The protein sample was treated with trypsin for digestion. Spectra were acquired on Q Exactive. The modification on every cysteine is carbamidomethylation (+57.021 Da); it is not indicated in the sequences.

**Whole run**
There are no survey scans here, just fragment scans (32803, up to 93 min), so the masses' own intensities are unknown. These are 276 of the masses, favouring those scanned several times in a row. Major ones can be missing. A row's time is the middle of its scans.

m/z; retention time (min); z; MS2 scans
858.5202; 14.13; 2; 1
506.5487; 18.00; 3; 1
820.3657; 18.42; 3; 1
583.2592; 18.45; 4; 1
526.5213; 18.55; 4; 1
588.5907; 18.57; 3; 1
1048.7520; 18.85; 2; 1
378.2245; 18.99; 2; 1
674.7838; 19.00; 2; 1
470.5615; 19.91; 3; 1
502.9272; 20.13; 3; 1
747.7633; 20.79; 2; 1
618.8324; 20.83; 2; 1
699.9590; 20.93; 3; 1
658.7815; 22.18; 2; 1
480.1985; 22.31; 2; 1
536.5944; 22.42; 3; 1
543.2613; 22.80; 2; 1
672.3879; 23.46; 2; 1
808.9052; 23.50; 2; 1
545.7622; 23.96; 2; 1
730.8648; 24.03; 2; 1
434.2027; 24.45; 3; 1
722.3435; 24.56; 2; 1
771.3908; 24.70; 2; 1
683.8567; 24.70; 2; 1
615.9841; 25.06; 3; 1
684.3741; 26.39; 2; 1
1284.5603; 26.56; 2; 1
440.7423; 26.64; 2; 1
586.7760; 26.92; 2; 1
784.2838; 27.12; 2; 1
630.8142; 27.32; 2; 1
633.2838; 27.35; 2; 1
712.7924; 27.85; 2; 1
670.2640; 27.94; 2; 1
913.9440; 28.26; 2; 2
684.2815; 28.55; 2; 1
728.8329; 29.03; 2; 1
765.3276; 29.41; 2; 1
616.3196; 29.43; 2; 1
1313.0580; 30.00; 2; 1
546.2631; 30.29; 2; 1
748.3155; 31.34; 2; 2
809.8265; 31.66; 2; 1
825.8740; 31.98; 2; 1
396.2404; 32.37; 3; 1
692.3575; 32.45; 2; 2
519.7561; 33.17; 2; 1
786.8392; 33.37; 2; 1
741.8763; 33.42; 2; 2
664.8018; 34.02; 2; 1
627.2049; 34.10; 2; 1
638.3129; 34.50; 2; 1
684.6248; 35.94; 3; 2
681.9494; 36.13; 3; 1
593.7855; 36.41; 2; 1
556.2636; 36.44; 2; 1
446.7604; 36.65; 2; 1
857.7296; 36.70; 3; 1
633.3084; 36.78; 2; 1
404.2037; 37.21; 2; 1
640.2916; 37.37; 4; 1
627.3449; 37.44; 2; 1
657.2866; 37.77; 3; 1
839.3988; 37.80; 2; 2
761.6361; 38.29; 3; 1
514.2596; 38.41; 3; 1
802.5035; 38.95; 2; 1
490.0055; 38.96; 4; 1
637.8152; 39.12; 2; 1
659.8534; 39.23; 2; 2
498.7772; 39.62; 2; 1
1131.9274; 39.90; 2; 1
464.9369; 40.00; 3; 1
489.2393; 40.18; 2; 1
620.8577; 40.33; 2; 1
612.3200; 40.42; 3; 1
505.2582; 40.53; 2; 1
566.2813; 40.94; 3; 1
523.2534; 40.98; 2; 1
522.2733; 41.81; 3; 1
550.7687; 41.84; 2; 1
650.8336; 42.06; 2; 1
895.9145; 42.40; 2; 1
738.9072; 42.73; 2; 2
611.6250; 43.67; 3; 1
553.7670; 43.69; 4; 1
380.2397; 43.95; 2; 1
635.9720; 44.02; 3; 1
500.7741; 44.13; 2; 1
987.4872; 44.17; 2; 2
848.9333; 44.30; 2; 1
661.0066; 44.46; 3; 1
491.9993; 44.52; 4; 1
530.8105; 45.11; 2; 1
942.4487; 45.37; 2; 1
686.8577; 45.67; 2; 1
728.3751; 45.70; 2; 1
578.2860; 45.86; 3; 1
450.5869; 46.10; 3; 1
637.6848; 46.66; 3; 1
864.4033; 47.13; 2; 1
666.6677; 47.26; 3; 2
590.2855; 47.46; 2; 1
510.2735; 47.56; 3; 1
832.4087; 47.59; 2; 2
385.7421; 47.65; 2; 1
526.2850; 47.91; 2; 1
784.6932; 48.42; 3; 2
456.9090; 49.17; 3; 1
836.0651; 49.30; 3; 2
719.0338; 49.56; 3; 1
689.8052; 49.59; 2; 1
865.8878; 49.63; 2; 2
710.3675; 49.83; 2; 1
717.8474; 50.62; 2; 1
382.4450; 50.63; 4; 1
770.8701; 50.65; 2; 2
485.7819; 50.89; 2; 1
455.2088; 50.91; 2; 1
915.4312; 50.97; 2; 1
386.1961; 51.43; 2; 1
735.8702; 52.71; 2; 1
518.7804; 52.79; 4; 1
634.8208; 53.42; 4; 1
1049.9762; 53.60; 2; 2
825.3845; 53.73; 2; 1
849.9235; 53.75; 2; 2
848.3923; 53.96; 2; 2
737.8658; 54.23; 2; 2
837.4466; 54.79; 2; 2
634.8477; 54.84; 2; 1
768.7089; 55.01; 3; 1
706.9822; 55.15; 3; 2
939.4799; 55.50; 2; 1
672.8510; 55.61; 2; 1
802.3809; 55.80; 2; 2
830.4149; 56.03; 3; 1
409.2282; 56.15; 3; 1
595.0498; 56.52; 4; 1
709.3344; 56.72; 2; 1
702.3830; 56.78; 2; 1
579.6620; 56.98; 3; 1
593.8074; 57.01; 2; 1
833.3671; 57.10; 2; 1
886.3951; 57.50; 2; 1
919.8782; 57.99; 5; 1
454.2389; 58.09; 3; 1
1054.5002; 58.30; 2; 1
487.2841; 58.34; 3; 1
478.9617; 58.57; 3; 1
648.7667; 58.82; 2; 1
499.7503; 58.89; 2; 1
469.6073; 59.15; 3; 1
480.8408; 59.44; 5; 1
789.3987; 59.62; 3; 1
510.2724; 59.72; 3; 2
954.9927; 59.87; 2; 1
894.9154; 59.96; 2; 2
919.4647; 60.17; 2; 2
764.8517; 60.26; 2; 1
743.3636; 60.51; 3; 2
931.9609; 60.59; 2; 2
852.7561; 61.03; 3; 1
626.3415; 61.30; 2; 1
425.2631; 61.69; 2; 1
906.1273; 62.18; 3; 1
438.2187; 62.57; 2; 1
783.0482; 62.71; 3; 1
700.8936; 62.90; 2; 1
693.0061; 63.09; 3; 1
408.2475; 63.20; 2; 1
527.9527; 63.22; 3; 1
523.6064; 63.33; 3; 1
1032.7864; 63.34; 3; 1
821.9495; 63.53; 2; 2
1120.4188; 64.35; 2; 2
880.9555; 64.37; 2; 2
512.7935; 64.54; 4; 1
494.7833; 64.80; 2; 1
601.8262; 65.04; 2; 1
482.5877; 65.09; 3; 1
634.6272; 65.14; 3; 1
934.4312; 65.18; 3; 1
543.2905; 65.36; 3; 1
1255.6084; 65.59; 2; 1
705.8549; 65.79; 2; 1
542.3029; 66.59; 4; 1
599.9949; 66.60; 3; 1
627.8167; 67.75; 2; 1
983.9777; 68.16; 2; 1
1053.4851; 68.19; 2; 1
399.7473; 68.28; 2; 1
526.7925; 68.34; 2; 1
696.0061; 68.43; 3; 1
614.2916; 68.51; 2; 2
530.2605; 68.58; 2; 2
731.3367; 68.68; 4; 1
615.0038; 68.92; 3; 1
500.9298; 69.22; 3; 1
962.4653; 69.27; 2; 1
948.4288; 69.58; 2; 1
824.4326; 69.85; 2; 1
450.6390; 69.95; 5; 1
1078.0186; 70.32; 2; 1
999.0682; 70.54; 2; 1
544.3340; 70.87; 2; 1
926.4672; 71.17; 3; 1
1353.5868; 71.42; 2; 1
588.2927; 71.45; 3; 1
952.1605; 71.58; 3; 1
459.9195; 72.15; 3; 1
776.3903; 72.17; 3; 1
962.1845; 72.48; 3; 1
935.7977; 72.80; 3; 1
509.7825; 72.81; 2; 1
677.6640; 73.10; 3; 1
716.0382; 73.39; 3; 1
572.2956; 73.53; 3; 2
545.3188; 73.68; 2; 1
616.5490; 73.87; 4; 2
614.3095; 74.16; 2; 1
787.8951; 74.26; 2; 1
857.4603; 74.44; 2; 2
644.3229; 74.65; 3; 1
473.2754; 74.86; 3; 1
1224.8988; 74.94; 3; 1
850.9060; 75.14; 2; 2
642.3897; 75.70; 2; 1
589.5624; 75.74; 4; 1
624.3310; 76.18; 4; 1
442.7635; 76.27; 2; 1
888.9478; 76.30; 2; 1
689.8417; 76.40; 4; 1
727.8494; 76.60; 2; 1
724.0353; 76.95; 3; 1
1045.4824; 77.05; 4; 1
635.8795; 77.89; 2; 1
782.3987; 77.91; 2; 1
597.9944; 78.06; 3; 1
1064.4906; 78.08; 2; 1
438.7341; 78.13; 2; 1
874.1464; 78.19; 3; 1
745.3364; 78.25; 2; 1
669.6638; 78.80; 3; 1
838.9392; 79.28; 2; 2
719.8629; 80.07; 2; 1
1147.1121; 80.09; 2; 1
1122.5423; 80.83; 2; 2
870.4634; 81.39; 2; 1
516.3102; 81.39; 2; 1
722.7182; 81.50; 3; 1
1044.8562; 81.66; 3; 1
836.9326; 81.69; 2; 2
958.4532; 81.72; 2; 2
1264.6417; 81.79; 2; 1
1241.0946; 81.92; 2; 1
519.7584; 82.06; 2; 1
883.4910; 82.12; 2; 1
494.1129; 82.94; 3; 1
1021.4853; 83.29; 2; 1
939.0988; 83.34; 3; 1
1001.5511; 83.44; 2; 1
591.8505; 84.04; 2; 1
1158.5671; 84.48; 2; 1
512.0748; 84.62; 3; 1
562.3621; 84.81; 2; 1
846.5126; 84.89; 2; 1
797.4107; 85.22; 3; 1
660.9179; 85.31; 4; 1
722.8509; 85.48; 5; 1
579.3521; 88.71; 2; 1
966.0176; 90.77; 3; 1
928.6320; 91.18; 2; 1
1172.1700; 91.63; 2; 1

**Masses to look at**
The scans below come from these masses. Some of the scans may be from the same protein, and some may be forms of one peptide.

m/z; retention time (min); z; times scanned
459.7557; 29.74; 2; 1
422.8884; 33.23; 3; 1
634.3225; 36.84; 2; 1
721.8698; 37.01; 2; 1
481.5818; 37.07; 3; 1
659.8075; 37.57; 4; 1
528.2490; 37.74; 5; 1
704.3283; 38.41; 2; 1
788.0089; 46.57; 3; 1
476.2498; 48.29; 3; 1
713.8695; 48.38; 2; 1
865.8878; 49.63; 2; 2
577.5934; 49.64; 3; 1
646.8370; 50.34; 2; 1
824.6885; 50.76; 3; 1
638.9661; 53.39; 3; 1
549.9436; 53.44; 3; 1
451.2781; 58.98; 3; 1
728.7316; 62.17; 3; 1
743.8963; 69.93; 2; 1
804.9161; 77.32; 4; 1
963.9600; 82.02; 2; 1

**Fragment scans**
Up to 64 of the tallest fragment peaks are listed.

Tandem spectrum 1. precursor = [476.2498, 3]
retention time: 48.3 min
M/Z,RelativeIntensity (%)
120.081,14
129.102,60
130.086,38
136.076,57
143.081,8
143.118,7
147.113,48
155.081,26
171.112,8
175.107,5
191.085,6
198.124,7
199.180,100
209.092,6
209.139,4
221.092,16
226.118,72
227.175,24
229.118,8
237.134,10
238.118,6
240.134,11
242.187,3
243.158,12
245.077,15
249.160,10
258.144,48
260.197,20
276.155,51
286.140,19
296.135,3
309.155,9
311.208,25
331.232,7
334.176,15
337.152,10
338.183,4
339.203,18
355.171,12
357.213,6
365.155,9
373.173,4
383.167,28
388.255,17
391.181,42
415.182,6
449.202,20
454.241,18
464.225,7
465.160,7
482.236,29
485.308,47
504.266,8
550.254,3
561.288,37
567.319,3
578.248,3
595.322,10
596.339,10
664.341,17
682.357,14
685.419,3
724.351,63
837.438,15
Sequences that fit:
  SGTHVLSMEPGALK: confident
Interpreted peaks:
129.102 → y1-H2O
130.086 → y1-NH3
147.113 → y1
226.118 → internal PGA
242.187 → y2-H2O
243.158 → y5 2+
260.197 → y2
296.135 → internal GTH
331.232 → y3
338.183 → internal THV
339.203 → internal PGAL
355.171 → a4
365.155 → b4-H2O
383.167 → b4
388.255 → y4
454.241 → a5
464.225 → b5-H2O
482.236 → b5
485.308 → y5
595.322 → b6
596.339 → y6-H2O
664.341 → b7-H2O
682.357 → b7

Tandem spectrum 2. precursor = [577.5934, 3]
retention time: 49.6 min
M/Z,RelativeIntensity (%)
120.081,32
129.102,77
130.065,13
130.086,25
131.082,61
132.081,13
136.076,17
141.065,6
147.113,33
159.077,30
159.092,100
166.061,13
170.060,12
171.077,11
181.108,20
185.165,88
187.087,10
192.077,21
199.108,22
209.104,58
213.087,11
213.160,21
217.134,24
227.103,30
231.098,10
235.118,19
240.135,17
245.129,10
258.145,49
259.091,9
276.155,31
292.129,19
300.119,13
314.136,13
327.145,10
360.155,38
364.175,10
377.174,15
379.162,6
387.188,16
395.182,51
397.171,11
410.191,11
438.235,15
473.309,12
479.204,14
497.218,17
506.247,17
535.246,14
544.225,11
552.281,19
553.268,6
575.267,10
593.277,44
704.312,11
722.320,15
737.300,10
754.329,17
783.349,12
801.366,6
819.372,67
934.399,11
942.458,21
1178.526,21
Sequences that fit:
  GTWAHPFDPQ[+0.9840]STEEK: confident
Interpreted peaks:
120.081 → Imm-F
129.102 → y1-H2O
130.086 → y1-NH3
131.082 → a2
141.065 → b2-H2O
147.113 → y1
159.077 → b2
159.092 → Imm-W
181.108 → internal AH-CO
199.108 → internal PQ[+0.9840]-CO
209.104 → internal AH
213.087 → internal DP
217.134 → internal PF-CO
227.103 → internal PQ[+0.9840]
231.098 → internal TE
235.118 → internal HP
245.129 → internal PF
258.145 → y2-H2O
259.091 → internal EE
276.155 → y2
314.136 → internal PQ[+0.9840]S
327.145 → b3-H2O
360.155 → internal PFD
387.188 → y3-H2O
395.182 → internal WAH
410.191 → y7 2+
506.247 → y4
535.246 → b5-H2O
544.225 → internal PQ[+0.9840]STE
575.267 → y5-H2O
593.277 → y5
704.312 → y6-H2O
722.320 → y6
801.366 → y7-H2O
819.372 → y7
934.399 → y8
1178.526 → y10

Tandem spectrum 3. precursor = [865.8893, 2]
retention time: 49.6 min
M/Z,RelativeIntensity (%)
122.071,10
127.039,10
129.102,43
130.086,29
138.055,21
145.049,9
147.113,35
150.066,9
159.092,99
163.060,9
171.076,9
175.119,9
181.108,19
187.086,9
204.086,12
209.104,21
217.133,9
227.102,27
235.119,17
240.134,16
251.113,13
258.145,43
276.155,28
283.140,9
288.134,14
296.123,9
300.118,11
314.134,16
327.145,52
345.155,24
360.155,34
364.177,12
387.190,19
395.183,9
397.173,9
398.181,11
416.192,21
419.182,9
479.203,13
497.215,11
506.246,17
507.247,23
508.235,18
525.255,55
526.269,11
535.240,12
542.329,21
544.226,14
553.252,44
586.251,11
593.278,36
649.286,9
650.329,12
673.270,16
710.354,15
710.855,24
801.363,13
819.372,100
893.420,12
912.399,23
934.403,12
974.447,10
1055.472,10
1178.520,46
Same neutral mass as scan 2, at another charge and at about the same time. Recurring here: that scan's y1, y2, y4, y5, y7, y8 and y10.
Sequences that fit:
  GTWAHPFDPQ[+0.9840]STEEK: confident
Interpreted peaks:
129.102 → y1-H2O
130.086 → y1-NH3
147.113 → y1
159.092 → Imm-W
181.108 → internal AH-CO
209.104 → internal AH
227.102 → internal PQ[+0.9840]
235.119 → internal HP
258.145 → y2-H2O
276.155 → y2
288.134 → internal TW
296.123 → internal PQ[+0.9840]S-H2O
314.134 → internal PQ[+0.9840]S
327.145 → b3-H2O
345.155 → b3
360.155 → internal PFD
387.190 → y3-H2O
395.183 → internal WAH
398.181 → b4-H2O
416.192 → b4
497.215 → internal HPFD
506.246 → y4
525.255 → a5
535.240 → b5-H2O
544.226 → internal PQ[+0.9840]STE
553.252 → b5
586.251 → internal PFDPQ[+0.9840]
593.278 → y5
649.286 → y11-H2O 2+
673.270 → internal PQ[+0.9840]STEE
801.363 → y7-H2O
819.372 → y7
912.399 → b8
934.403 → y8
1178.520 → y10

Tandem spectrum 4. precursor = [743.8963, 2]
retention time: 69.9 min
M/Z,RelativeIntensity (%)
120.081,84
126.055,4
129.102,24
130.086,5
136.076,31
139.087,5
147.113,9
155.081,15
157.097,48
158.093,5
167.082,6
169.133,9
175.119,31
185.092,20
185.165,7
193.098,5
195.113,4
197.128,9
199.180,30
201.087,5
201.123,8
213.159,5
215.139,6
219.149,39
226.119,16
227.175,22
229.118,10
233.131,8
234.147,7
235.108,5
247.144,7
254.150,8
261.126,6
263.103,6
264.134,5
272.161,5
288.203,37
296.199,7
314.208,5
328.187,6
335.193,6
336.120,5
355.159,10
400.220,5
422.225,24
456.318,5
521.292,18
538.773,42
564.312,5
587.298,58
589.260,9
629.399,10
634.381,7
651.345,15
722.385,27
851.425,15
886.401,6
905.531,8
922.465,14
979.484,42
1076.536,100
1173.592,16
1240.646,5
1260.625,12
Sequences that fit:
  LLSPPGAEASFELR: confident
Interpreted peaks:
120.081 → Imm-F
155.081 → internal PG
157.097 → internal SP-CO
158.093 → y1-NH3
167.082 → internal SP-H2O
175.119 → y1
185.092 → internal SP
195.113 → internal PP
199.180 → a2
201.087 → internal AE
201.123 → internal LS
226.119 → internal PGA
227.175 → b2
235.108 → internal SF
288.203 → y2
296.199 → b3-H2O
314.208 → b3
355.159 → internal PGAE
400.220 → y3-NH3
538.773 → y10 2+
564.312 → y4
587.298 → y11 2+
651.345 → y5
722.385 → y6
851.425 → y7
922.465 → y8
979.484 → y9
1076.536 → y10
1173.592 → y11
1260.625 → y12

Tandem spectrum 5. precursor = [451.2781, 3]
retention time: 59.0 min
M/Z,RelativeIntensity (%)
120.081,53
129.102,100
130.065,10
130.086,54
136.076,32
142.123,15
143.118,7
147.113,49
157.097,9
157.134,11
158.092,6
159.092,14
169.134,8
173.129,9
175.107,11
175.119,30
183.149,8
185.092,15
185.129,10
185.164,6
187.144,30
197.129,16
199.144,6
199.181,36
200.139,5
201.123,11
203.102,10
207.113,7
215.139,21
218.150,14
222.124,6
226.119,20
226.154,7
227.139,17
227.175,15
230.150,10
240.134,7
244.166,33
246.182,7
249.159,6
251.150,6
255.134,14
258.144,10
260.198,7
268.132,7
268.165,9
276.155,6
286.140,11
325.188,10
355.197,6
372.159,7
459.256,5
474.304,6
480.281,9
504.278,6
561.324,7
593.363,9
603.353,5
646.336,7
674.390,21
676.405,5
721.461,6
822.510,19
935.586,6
Sequences that fit:
  ITTTITKLSFVK: confident
Interpreted peaks:
120.081 → Imm-F
129.102 → y1-H2O
130.086 → y1-NH3
147.113 → y1
187.144 → a2
197.129 → y3 2+
215.139 → b2
246.182 → y2
480.281 → y4
593.363 → y5
721.461 → y6
822.510 → y7
935.586 → y8

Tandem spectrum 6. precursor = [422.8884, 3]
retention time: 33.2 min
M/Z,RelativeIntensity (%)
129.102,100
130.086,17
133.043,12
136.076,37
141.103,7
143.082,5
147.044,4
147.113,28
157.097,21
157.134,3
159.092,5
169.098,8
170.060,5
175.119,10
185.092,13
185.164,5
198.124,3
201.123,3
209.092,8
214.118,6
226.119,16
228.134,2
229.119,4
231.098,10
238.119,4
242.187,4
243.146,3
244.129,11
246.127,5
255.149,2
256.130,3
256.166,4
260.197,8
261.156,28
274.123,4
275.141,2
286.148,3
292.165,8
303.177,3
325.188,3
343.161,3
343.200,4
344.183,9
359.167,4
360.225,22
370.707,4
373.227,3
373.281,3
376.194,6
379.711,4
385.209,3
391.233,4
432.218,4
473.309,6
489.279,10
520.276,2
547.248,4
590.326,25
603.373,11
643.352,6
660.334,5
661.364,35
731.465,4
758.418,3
Sequences that fit:
  YKVENCLVNK: confident
Interpreted peaks:
129.102 → y1-H2O
130.086 → y1-NH3
133.043 → Imm-C(cam)
136.076 → Imm-Y
147.113 → y1
243.146 → y2-H2O
244.129 → y2-NH3
261.156 → y2
275.141 → b2-NH3
292.165 → b2
343.161 → internal VEN
343.200 → y3-NH3
360.225 → y3
373.227 → b3-H2O
391.233 → b3
473.309 → y4
520.276 → b4

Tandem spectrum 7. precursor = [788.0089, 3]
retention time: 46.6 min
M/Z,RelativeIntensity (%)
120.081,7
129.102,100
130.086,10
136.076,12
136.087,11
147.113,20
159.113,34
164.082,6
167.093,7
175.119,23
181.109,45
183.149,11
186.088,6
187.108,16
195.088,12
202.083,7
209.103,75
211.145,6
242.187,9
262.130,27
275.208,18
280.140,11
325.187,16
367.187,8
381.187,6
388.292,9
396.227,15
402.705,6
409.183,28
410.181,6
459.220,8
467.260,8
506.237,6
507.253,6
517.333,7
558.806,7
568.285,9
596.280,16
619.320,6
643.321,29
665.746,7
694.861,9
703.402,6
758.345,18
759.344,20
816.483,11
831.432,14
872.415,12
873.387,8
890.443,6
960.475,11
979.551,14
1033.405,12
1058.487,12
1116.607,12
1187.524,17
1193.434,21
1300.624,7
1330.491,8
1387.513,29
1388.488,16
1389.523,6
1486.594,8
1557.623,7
Sequences that fit:
  HAAEPINAAVGHCCDDSYAFR selected as M+1: confident
Interpreted peaks:
120.081 → Imm-F
136.076 → Imm-Y
167.093 → internal GH-CO
175.119 → y1
181.109 → a2
183.149 → internal PI-CO
186.088 → internal NA
195.088 → internal GH
209.103 → b2
211.145 → internal PI
262.130 → b3-H2O
280.140 → b3
325.187 → internal PIN
367.187 → b7 2+
381.187 → a4
396.227 → internal PINA
402.705 → b8 2+
409.183 → b4
467.260 → internal PINAA
506.237 → b5
619.320 → b6
643.321 → y5
665.746 → y10 2+
758.345 → y6
759.344 → y6 M+1
1033.405 → y8
1193.434 → y9
1330.491 → y10
1387.513 → y11
1486.594 → y12
1557.623 → y13

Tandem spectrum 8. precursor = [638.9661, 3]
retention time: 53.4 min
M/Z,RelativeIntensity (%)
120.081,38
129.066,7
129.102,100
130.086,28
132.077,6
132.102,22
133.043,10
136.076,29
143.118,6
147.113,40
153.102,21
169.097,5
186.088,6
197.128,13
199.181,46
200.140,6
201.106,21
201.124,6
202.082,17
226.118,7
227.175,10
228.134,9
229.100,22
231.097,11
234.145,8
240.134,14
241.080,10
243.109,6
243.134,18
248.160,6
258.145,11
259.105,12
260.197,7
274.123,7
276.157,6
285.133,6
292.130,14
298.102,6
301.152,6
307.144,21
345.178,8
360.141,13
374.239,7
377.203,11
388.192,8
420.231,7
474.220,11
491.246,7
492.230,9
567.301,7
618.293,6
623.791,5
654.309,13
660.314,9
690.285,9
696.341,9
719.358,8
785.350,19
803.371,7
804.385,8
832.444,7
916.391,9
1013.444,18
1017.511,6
Sequences that fit:
  ANKESCLVPMMYQESK: confident
Interpreted peaks:
129.102 → y1-H2O
130.086 → y1-NH3
133.043 → Imm-C(cam)
136.076 → Imm-Y
147.113 → y1
186.088 → b2
234.145 → y2
345.178 → y3-H2O
360.141 → internal PMM
474.220 → y4-NH3
491.246 → y4
654.309 → y5
690.285 → b6
785.350 → y6
803.371 → b7
916.391 → y7
1013.444 → y8
Further peaks fit a co-eluting peptide: LLNSGINQDKLNLDTEK [z=3] - b2 227.175, y2 276.157, y3 377.203, y4 492.230, y6 719.358, y7 832.444

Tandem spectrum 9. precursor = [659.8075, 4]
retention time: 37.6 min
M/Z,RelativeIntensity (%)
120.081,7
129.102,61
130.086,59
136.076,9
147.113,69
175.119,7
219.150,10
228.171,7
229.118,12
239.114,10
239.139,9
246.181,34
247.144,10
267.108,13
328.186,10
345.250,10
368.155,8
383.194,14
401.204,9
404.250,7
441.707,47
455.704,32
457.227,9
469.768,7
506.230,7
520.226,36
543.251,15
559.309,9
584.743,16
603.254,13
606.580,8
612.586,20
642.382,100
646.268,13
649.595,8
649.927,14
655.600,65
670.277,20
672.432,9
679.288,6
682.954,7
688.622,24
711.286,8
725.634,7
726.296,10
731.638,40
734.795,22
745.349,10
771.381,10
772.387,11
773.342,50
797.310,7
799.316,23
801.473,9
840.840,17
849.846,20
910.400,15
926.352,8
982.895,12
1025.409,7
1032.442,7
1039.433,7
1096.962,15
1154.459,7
Sequences that fit:
  VGDRDTEHEEGNEETHEVEVVVK: confident
Interpreted peaks:
129.102 → a2
130.086 → y1-NH3
147.113 → y1
228.171 → y2-H2O
229.118 → internal EV
239.114 → internal TH
246.181 → y2
267.108 → internal EH
328.186 → internal VEV
345.250 → y3
368.155 → internal TEH
455.704 → b8 2+
457.227 → internal EVEV
469.768 → y8 2+
520.226 → b9 2+
543.251 → b5
584.743 → b10 2+
612.586 → b16 3+
655.600 → b17 3+
670.277 → b12 2+
672.432 → y6
688.622 → b18 3+
731.638 → b19 3+
734.795 → b13 2+
745.349 → a7
773.342 → b7
799.316 → b14 2+
801.473 → y7
840.840 → b15-H2O 2+
849.846 → b15 2+
910.400 → b8
982.895 → b17 2+

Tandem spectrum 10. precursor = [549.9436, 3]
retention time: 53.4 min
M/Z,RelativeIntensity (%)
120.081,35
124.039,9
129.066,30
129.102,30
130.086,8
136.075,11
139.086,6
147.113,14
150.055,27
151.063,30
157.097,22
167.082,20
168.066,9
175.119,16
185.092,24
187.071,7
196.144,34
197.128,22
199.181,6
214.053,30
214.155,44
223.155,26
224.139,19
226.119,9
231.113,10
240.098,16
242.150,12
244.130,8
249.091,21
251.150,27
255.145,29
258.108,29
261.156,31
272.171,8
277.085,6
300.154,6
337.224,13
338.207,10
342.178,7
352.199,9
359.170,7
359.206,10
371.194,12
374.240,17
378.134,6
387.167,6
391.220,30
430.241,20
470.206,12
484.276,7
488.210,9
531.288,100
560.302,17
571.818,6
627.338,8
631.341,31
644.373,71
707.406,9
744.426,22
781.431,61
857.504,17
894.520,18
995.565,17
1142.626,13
Sequences that fit:
  TM[+15.9949]EQFTIHITASPR: confident
Interpreted peaks:
120.081 → Imm-F
175.119 → y1
185.092 → b2-CH4SO
249.091 → b2
255.145 → y2-NH3
272.171 → y2
342.178 → y3-NH3
352.199 → internal TIH
359.206 → y3
378.134 → b3
391.220 → y7 2+
430.241 → y4
531.288 → y5
571.818 → y10 2+
644.373 → y6
781.431 → y7
894.520 → y8
995.565 → y9
1142.626 → y10
Further peaks fit a co-eluting peptide: QIILAGEINK [z=2] - y1 147.113, b2 242.150, y2 261.156, y3 374.240, y5 560.302, y6 631.341, y7 744.426

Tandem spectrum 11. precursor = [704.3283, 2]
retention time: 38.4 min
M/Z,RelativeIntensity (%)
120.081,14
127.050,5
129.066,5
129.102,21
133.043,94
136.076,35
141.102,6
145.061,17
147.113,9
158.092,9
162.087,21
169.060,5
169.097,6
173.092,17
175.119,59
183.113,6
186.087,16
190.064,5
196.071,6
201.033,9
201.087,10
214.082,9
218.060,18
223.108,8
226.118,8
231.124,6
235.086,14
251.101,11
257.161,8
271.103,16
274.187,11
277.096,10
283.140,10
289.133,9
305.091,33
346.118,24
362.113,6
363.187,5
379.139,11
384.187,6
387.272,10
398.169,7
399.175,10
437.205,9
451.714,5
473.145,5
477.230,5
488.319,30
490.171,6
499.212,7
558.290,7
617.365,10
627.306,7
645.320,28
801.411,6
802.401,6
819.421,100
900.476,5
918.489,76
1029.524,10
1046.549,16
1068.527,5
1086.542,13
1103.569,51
Sequences that fit:
  SGCGQVDSETLVR: confident
Interpreted peaks:
127.050 → b2-H2O
133.043 → Imm-C(cam)
145.061 → b2
158.092 → y1-NH3
175.119 → y1
186.087 → internal GQ
190.064 → internal GC-CO
218.060 → internal GC
257.161 → y2-NH3
274.187 → y2
277.096 → a3
305.091 → b3
346.118 → internal CGQ
362.113 → b4
387.272 → y3
473.145 → b5-NH3
488.319 → y4
490.171 → b5
617.365 → y5
801.411 → y7-H2O
802.401 → y7-NH3
819.421 → y7
900.476 → y8-H2O
918.489 → y8
1029.524 → y9-NH3
1046.549 → y9
1086.542 → y10-NH3
1103.569 → y10

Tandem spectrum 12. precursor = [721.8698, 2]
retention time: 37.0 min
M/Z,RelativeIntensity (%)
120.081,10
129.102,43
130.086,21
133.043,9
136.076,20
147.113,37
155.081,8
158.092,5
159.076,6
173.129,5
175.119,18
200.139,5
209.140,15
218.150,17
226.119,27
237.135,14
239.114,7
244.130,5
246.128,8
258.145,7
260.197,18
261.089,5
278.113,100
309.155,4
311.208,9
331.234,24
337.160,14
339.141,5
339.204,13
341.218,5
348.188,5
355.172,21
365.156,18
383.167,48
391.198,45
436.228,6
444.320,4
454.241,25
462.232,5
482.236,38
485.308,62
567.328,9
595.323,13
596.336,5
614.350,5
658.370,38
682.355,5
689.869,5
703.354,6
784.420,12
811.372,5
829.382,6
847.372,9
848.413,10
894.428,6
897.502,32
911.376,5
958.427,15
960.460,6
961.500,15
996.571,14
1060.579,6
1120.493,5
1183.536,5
Relative to scan 1, this peptide measures about 16.00 Da heavier. The peaks in common include scan 1's b4, b5, b6, b7, y1, y2, y3 and y5.
Sequences that fit:
  SGTHVLSM[+15.9949]EPGALK: confident
Interpreted peaks:
129.102 → y1-H2O
130.086 → y1-NH3
147.113 → y1
226.119 → internal PGA
260.197 → y2
331.234 → y3
339.204 → internal PGAL
355.172 → a4
365.156 → b4-H2O
383.167 → b4
454.241 → a5
482.236 → b5
485.308 → y5
567.328 → a6
595.323 → b6
596.336 → y6-H2O
614.350 → y6
682.355 → b7
689.869 → parent-CH4SO 2+
784.420 → y8-CH4SO
811.372 → b8-H2O
829.382 → b8
848.413 → y8
894.428 → b9-CH4SO
897.502 → y9-CH4SO
958.427 → b9
961.500 → y9
996.571 → y10-CH4SO
1060.579 → y10
1183.536 → b12

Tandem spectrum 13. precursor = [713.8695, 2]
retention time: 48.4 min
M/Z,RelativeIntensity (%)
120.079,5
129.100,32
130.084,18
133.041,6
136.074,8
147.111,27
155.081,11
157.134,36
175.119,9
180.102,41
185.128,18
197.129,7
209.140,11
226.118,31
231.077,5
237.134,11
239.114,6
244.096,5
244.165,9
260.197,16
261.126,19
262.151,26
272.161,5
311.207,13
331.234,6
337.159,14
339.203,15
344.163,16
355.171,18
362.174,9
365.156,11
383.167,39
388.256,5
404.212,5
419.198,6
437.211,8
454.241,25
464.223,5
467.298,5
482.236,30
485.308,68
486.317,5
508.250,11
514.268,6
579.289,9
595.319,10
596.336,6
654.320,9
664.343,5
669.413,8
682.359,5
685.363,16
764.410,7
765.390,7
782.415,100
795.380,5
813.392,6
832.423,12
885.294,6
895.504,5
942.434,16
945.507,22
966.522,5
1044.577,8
Same neutral mass as scan 1, in a different charge state and at about the same time. Recurring here: that scan's b4, b5, b6, y1, y2, y3, y4 and y5.
Sequences that fit:
  SGTHVLSMEPGALK: confident
Interpreted peaks:
130.084 → y1-NH3
147.111 → y1
226.118 → internal PGA
260.197 → y2
331.234 → y3
339.203 → internal PGAL
355.171 → a4
365.156 → b4-H2O
383.167 → b4
388.256 → y4
454.241 → a5
464.223 → b5-H2O
482.236 → b5
485.308 → y5
595.319 → b6
596.336 → y6-H2O
664.343 → b7-H2O
795.380 → b8-H2O
813.392 → b8
832.423 → y8
942.434 → b9
945.507 → y9
1044.577 → y10

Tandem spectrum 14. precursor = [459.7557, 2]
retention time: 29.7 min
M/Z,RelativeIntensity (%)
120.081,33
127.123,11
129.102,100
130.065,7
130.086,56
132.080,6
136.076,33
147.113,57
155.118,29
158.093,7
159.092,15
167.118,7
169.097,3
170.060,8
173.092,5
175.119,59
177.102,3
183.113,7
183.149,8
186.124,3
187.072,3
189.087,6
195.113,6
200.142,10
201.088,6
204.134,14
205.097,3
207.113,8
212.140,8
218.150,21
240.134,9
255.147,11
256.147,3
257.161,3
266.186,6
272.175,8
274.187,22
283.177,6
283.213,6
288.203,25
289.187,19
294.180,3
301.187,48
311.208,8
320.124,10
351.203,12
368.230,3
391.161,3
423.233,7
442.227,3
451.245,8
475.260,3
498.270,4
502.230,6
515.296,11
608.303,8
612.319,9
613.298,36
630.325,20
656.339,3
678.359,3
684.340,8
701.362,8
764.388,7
Sequences that fit:
  ESERKAAK: unlikely
  QNSTAKAAK: unlikely
The fragments do not clearly separate these candidates.
Interpreted peaks (top candidate):
129.102 → y1-H2O
130.086 → y1-NH3
147.113 → y1
189.087 → a2
200.142 → y2-H2O
218.150 → y2
289.187 → y3
451.245 → parent-NH3 2+
502.230 → b4
612.319 → b5-H2O
613.298 → b5-NH3
630.325 → b5
684.340 → b6-NH3
701.362 → b6

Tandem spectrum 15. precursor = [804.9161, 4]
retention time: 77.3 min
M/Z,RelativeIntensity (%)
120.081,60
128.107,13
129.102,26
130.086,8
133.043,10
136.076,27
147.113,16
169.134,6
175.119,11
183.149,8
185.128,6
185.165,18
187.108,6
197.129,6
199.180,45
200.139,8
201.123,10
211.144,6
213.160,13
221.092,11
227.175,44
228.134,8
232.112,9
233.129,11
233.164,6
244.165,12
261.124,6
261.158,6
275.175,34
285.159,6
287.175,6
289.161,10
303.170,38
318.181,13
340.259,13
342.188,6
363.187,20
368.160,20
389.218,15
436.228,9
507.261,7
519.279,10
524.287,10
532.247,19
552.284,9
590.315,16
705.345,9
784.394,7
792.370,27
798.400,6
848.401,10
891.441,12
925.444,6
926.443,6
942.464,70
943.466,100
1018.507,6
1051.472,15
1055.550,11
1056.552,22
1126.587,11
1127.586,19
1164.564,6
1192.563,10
Sequences that fit:
  LLLVEPEGIKMEHTFNSLLCVSDAGVSEK selected as M+1: probable
Interpreted peaks:
120.081 → Imm-F
129.102 → y1-H2O
130.086 → y1-NH3
133.043 → Imm-C(cam)
147.113 → y1
199.180 → a2
227.175 → b2
228.134 → internal AGV
340.259 → b3
363.187 → y3
519.279 → y5
590.315 → y6
705.345 → y7
792.370 → y8
891.441 → y9
926.443 → y25 3+
1051.472 → y10
1164.564 → y11

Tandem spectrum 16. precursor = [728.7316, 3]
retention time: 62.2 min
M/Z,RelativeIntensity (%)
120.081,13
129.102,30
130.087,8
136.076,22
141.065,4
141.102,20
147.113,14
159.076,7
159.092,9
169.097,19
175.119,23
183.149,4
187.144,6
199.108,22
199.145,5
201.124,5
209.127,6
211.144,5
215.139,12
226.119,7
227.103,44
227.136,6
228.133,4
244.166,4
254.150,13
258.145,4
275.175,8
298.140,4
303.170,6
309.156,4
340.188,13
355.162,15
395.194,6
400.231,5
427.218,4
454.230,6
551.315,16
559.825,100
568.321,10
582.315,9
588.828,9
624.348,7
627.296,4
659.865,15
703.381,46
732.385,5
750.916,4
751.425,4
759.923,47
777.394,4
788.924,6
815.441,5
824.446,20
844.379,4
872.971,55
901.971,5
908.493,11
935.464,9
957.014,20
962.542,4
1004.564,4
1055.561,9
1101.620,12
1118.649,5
Sequences that fit:
  GTLPAPELSAEPPSLRPAPGAR: confident
Interpreted peaks:
141.065 → b2-H2O
141.102 → internal PA-CO
159.076 → b2
169.097 → internal PA
175.119 → y1
183.149 → internal LP-CO
187.144 → internal TL-CO
199.108 → internal PE-CO
201.124 → internal LS
211.144 → internal LP
215.139 → internal TL
226.119 → internal APG
227.103 → internal PE
244.166 → a3
254.150 → b3-H2O
298.140 → internal APE
340.188 → internal PEL
395.194 → internal PAPE
400.231 → y4
427.218 → internal PELS
551.315 → y11-NH3 2+
559.825 → y11 2+
568.321 → y6
624.348 → y12 2+
627.296 → internal PELSAE
659.865 → y13 2+
703.381 → y14 2+
750.916 → y15-H2O 2+
759.923 → y15 2+
815.441 → y16-H2O 2+
824.446 → y16 2+
872.971 → y17 2+
908.493 → y18 2+
957.014 → y19 2+
1004.564 → y10-NH3
1055.561 → y21-NH3 2+
1101.620 → y11-NH3
1118.649 → y11

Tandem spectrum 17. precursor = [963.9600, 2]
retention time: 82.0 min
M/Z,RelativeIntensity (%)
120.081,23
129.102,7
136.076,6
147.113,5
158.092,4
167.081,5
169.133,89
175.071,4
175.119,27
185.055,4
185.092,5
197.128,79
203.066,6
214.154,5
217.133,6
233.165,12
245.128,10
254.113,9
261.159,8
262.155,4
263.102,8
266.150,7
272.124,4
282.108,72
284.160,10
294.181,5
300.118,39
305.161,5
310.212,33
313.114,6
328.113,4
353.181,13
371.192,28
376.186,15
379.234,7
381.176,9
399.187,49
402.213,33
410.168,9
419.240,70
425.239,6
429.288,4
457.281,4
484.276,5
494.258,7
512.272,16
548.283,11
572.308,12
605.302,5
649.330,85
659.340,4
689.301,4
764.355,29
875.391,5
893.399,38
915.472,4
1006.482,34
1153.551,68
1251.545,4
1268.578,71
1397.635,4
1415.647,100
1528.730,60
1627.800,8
Sequences that fit:
  DSPVLFDFIEDTEPFR: confident
Interpreted peaks:
120.081 → Imm-F
158.092 → y1-NH3
167.081 → internal SP-H2O
169.133 → internal PV-CO
175.071 → a2
175.119 → y1
185.055 → b2-H2O
185.092 → internal SP
197.128 → internal PV
203.066 → b2
217.133 → internal PF-CO
233.165 → internal LF-CO
245.128 → internal PF
261.159 → internal LF
263.102 → internal FD
266.150 → internal SPV-H2O
272.124 → a3
282.108 → b3-H2O
284.160 → internal SPV
300.118 → b3
305.161 → y2-NH3
310.212 → internal PVL
371.192 → a4
376.186 → internal LFD
381.176 → b4-H2O
399.187 → b4
402.213 → y3-NH3
410.168 → internal FDF
419.240 → y3
457.281 → internal PVLF
484.276 → a5
494.258 → b5-H2O
512.272 → b5
548.283 → y4
572.308 → internal PVLFD
649.330 → y5
659.340 → b6
764.355 → y6
875.391 → y7-H2O
893.399 → y7
1006.482 → y8
1153.551 → y9
1251.545 → y10-NH3
1268.578 → y10
1397.635 → y11-H2O
1415.647 → y11
1528.730 → y12
1627.800 → y13

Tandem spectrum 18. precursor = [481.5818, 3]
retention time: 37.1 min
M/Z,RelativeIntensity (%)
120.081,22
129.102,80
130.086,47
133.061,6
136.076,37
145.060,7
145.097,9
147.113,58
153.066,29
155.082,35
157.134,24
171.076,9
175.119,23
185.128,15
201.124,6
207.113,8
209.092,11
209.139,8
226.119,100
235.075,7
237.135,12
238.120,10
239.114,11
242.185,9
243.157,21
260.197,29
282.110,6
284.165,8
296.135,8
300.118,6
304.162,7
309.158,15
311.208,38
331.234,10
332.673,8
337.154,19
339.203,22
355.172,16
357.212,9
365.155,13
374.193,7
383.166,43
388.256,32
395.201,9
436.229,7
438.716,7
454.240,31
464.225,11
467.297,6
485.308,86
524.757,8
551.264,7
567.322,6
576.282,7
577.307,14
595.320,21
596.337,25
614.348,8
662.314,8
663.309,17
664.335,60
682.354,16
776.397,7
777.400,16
The same neutral mass as scan 12, in a different charge state and at about the same time. Recurring here: that scan's b4, b6, b7, y1, y2, y3, y5 and y6.
Sequences that fit:
  SGTHVLSM[+15.9949]EPGALK: confident
Interpreted peaks:
129.102 → y1-H2O
130.086 → y1-NH3
145.060 → b2
147.113 → y1
226.119 → internal PGA
242.185 → y2-H2O
243.157 → y5 2+
260.197 → y2
296.135 → internal GTH
331.234 → y3
332.673 → b7-H2O 2+
339.203 → internal PGAL
355.172 → a4
365.155 → b4-H2O
383.166 → b4
388.256 → y4
395.201 → internal GTHV
464.225 → b5-H2O
485.308 → y5
567.322 → a6
577.307 → b6-H2O
595.320 → b6
596.337 → y6-H2O
614.348 → y6
664.335 → b7-H2O
682.354 → b7

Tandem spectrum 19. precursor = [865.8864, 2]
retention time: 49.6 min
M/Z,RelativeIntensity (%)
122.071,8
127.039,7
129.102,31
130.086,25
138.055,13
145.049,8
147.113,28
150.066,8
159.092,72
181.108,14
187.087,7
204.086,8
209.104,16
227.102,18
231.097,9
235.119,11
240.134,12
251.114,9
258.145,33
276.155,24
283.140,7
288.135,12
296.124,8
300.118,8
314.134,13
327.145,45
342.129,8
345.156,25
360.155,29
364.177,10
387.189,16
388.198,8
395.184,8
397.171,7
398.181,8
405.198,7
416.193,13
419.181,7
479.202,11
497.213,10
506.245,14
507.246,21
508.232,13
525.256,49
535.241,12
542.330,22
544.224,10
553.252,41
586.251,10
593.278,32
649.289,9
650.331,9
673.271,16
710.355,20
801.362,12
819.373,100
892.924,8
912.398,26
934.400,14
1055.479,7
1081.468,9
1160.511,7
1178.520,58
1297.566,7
Same neutral mass as scan 2, in a different charge state and at about the same time. Shared peaks include that scan's y1, y2, y4, y5, y7, y8 and y10.
Sequences that fit:
  GTWAHPFDPQ[+0.9840]STEEK: confident
Interpreted peaks:
129.102 → y1-H2O
130.086 → y1-NH3
147.113 → y1
159.092 → Imm-W
181.108 → internal AH-CO
209.104 → internal AH
227.102 → internal PQ[+0.9840]
231.097 → internal TE
235.119 → internal HP
258.145 → y2-H2O
276.155 → y2
288.135 → internal TW
296.124 → internal PQ[+0.9840]S-H2O
314.134 → internal PQ[+0.9840]S
327.145 → b3-H2O
342.129 → internal DPQ[+0.9840]
345.156 → b3
360.155 → internal PFD
387.189 → y3-H2O
388.198 → a4
395.184 → internal WAH
398.181 → b4-H2O
405.198 → y3
416.193 → b4
497.213 → internal HPFD
506.245 → y4
525.256 → a5
535.241 → b5-H2O
544.224 → internal PQ[+0.9840]STE
553.252 → b5
586.251 → internal PFDPQ[+0.9840]
593.278 → y5
649.289 → y11-H2O 2+
673.271 → internal PQ[+0.9840]STEE
801.362 → y7-H2O
819.373 → y7
912.398 → b8
934.400 → y8
1081.468 → y9
1160.511 → y10-H2O
1178.520 → y10
1297.566 → y11-H2O

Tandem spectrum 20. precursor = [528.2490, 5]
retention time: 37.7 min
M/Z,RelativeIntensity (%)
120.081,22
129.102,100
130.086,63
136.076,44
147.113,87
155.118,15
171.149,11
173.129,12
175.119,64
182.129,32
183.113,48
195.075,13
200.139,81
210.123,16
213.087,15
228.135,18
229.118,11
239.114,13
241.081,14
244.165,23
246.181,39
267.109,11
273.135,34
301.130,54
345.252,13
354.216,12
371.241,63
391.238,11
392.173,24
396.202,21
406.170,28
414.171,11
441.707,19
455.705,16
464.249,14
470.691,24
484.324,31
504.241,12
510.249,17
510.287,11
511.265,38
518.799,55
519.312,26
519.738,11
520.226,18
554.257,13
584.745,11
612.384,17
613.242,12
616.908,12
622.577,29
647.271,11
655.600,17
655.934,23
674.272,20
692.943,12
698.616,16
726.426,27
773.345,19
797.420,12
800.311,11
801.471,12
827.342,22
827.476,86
Sequences that fit:
  VGDRDTEHEEGNEETHEVEVVVK selected as M+1: probable
Interpreted peaks:
129.102 → a2
130.086 → y1-NH3
147.113 → y1
173.129 → y3 2+
246.181 → y2
345.252 → y3
455.705 → b8 2+
520.226 → b9 2+
584.745 → b10 2+
655.600 → b17 3+
655.934 → b17 3+ M+1
773.345 → b7
801.471 → y7

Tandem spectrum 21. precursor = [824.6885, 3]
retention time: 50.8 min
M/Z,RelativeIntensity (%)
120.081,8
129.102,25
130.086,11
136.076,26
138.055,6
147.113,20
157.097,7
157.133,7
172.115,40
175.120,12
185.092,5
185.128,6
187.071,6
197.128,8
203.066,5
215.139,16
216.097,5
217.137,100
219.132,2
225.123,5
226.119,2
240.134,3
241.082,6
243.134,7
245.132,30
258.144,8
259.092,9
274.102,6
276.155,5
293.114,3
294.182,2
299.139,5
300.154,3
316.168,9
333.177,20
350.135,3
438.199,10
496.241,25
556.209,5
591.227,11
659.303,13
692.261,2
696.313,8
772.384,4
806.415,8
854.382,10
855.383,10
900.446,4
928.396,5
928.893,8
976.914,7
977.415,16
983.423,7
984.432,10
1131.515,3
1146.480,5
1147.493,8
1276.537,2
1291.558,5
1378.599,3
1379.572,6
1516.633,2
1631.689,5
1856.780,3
Sequences that fit:
  MLADSPPQDHSCCAGALYYGEK selected as M+2: confident
Interpreted peaks:
129.102 → y1-H2O
130.086 → y1-NH3
136.076 → Imm-Y
147.113 → y1
157.097 → internal SP-CO
157.133 → internal LA-CO
185.092 → internal SP
185.128 → internal LA
187.071 → internal AD
203.066 → internal DS
217.137 → a2
226.119 → internal PQ
245.132 → b2
258.144 → y2-H2O
274.102 → internal ADS
276.155 → y2
300.154 → internal LAD
316.168 → b3
333.177 → y3
350.135 → internal YGE
438.199 → internal PPQD
496.241 → y4
659.303 → y5
772.384 → y6
900.446 → y8
928.396 → y16 2+
928.893 → y16 2+ M+1
976.914 → y17 2+
977.415 → y17 2+ M+1
1131.515 → y10

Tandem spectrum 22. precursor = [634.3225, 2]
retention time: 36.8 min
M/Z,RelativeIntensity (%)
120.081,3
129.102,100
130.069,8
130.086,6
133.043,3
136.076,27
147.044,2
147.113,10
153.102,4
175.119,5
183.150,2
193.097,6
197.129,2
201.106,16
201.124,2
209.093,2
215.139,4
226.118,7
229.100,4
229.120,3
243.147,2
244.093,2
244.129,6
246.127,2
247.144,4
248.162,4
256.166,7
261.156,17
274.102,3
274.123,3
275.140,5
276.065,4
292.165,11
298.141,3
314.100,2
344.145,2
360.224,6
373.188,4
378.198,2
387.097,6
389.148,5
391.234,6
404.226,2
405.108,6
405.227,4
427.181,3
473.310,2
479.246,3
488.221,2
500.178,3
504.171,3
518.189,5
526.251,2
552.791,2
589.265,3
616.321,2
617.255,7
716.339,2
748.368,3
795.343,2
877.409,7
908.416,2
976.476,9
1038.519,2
Compared with scan 6, this peptide measures about 0.99 Da heavier. Shared peaks include scan 6's b2, b3, y1, y2, y3 and y4.
Sequences that fit:
  YKVEN[+0.9840]CLVNK: confident
Interpreted peaks:
129.102 → y1-H2O
130.086 → y1-NH3
133.043 → Imm-C(cam)
136.076 → Imm-Y
147.113 → y1
243.147 → y2-H2O
244.129 → y2-NH3
261.156 → y2
275.140 → b2-NH3
292.165 → b2
344.145 → internal VEN[+0.9840]
360.224 → y3
373.188 → internal CLV
387.097 → internal EN[+0.9840]C-H2O
389.148 → internal N[+0.9840]CL
391.234 → b3
405.108 → internal EN[+0.9840]C
473.310 → y4
488.221 → internal N[+0.9840]CLV
518.189 → internal EN[+0.9840]CL
552.791 → y9 2+
748.368 → y6
877.409 → y7
908.416 → b7
976.476 → y8

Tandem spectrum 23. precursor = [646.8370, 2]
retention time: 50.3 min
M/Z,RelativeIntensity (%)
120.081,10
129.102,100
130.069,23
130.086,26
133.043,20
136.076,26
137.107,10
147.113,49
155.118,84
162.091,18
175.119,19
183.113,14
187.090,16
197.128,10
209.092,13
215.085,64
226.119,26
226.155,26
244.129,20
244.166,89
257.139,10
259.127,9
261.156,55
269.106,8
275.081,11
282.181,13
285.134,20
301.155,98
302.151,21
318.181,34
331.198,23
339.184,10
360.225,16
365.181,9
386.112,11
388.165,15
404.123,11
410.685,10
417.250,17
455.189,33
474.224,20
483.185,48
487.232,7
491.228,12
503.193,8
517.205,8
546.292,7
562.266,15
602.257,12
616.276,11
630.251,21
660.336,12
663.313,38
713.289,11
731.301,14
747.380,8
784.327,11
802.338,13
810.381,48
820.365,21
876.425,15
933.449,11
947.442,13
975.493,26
Against scan 6, the neutral mass is about 26.02 Da heavier. Recurring here: scan 6's y1, y2 and y3. Shifted by that mass: that scan's b2 to 318.181, b3 to 417.250, b4 to 546.292.
Sequences that fit:
  [+26.0157]-YKVENCLVNK: probable
Interpreted peaks:
129.102 → y1-H2O
130.086 → y1-NH3
133.043 → Imm-C(cam)
136.076 → Imm-Y
147.113 → y1
162.091 → a1
244.129 → y2-NH3
261.156 → y2
301.155 → b2-NH3
318.181 → b2
360.225 → y3
386.112 → internal ENC-H2O
388.165 → internal NCL
404.123 → internal ENC
410.685 → b6 2+
417.250 → b3
487.232 → internal NCLV
503.193 → internal VENC
517.205 → internal ENCL
546.292 → b4
660.336 → b5
747.380 → y6
820.365 → b6
876.425 → y7
933.449 → b7
975.493 → y8

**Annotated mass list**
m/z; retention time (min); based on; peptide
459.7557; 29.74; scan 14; ESERKAAK (only a guess)
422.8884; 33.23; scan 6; YKVENCLVNK
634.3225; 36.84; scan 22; YKVEN[+0.9840]CLVNK
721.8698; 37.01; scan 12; SGTHVLSM[+15.9949]EPGALK
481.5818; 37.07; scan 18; SGTHVLSM[+15.9949]EPGALK
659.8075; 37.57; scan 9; VGDRDTEHEEGNEETHEVEVVVK
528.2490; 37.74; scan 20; VGDRDTEHEEGNEETHEVEVVVK selected as M+1
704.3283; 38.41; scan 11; SGCGQVDSETLVR
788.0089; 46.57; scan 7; HAAEPINAAVGHCCDDSYAFR selected as M+1
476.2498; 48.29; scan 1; SGTHVLSMEPGALK
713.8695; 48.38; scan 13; SGTHVLSMEPGALK
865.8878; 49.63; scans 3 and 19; GTWAHPFDPQ[+0.9840]STEEK
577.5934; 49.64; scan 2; GTWAHPFDPQ[+0.9840]STEEK
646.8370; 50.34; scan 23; [+26.0157]-YKVENCLVNK
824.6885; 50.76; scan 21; MLADSPPQDHSCCAGALYYGEK selected as M+2
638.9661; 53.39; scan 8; ANKESCLVPMMYQESK
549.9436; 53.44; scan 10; TM[+15.9949]EQFTIHITASPR
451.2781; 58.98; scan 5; ITTTITKLSFVK
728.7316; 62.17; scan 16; GTLPAPELSAEPPSLRPAPGAR
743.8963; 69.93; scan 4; LLSPPGAEASFELR
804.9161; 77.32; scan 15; LLLVEPEGIKMEHTFNSLLCVSDAGVSEK selected as M+1
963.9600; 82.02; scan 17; DSPVLFDFIEDTEPFR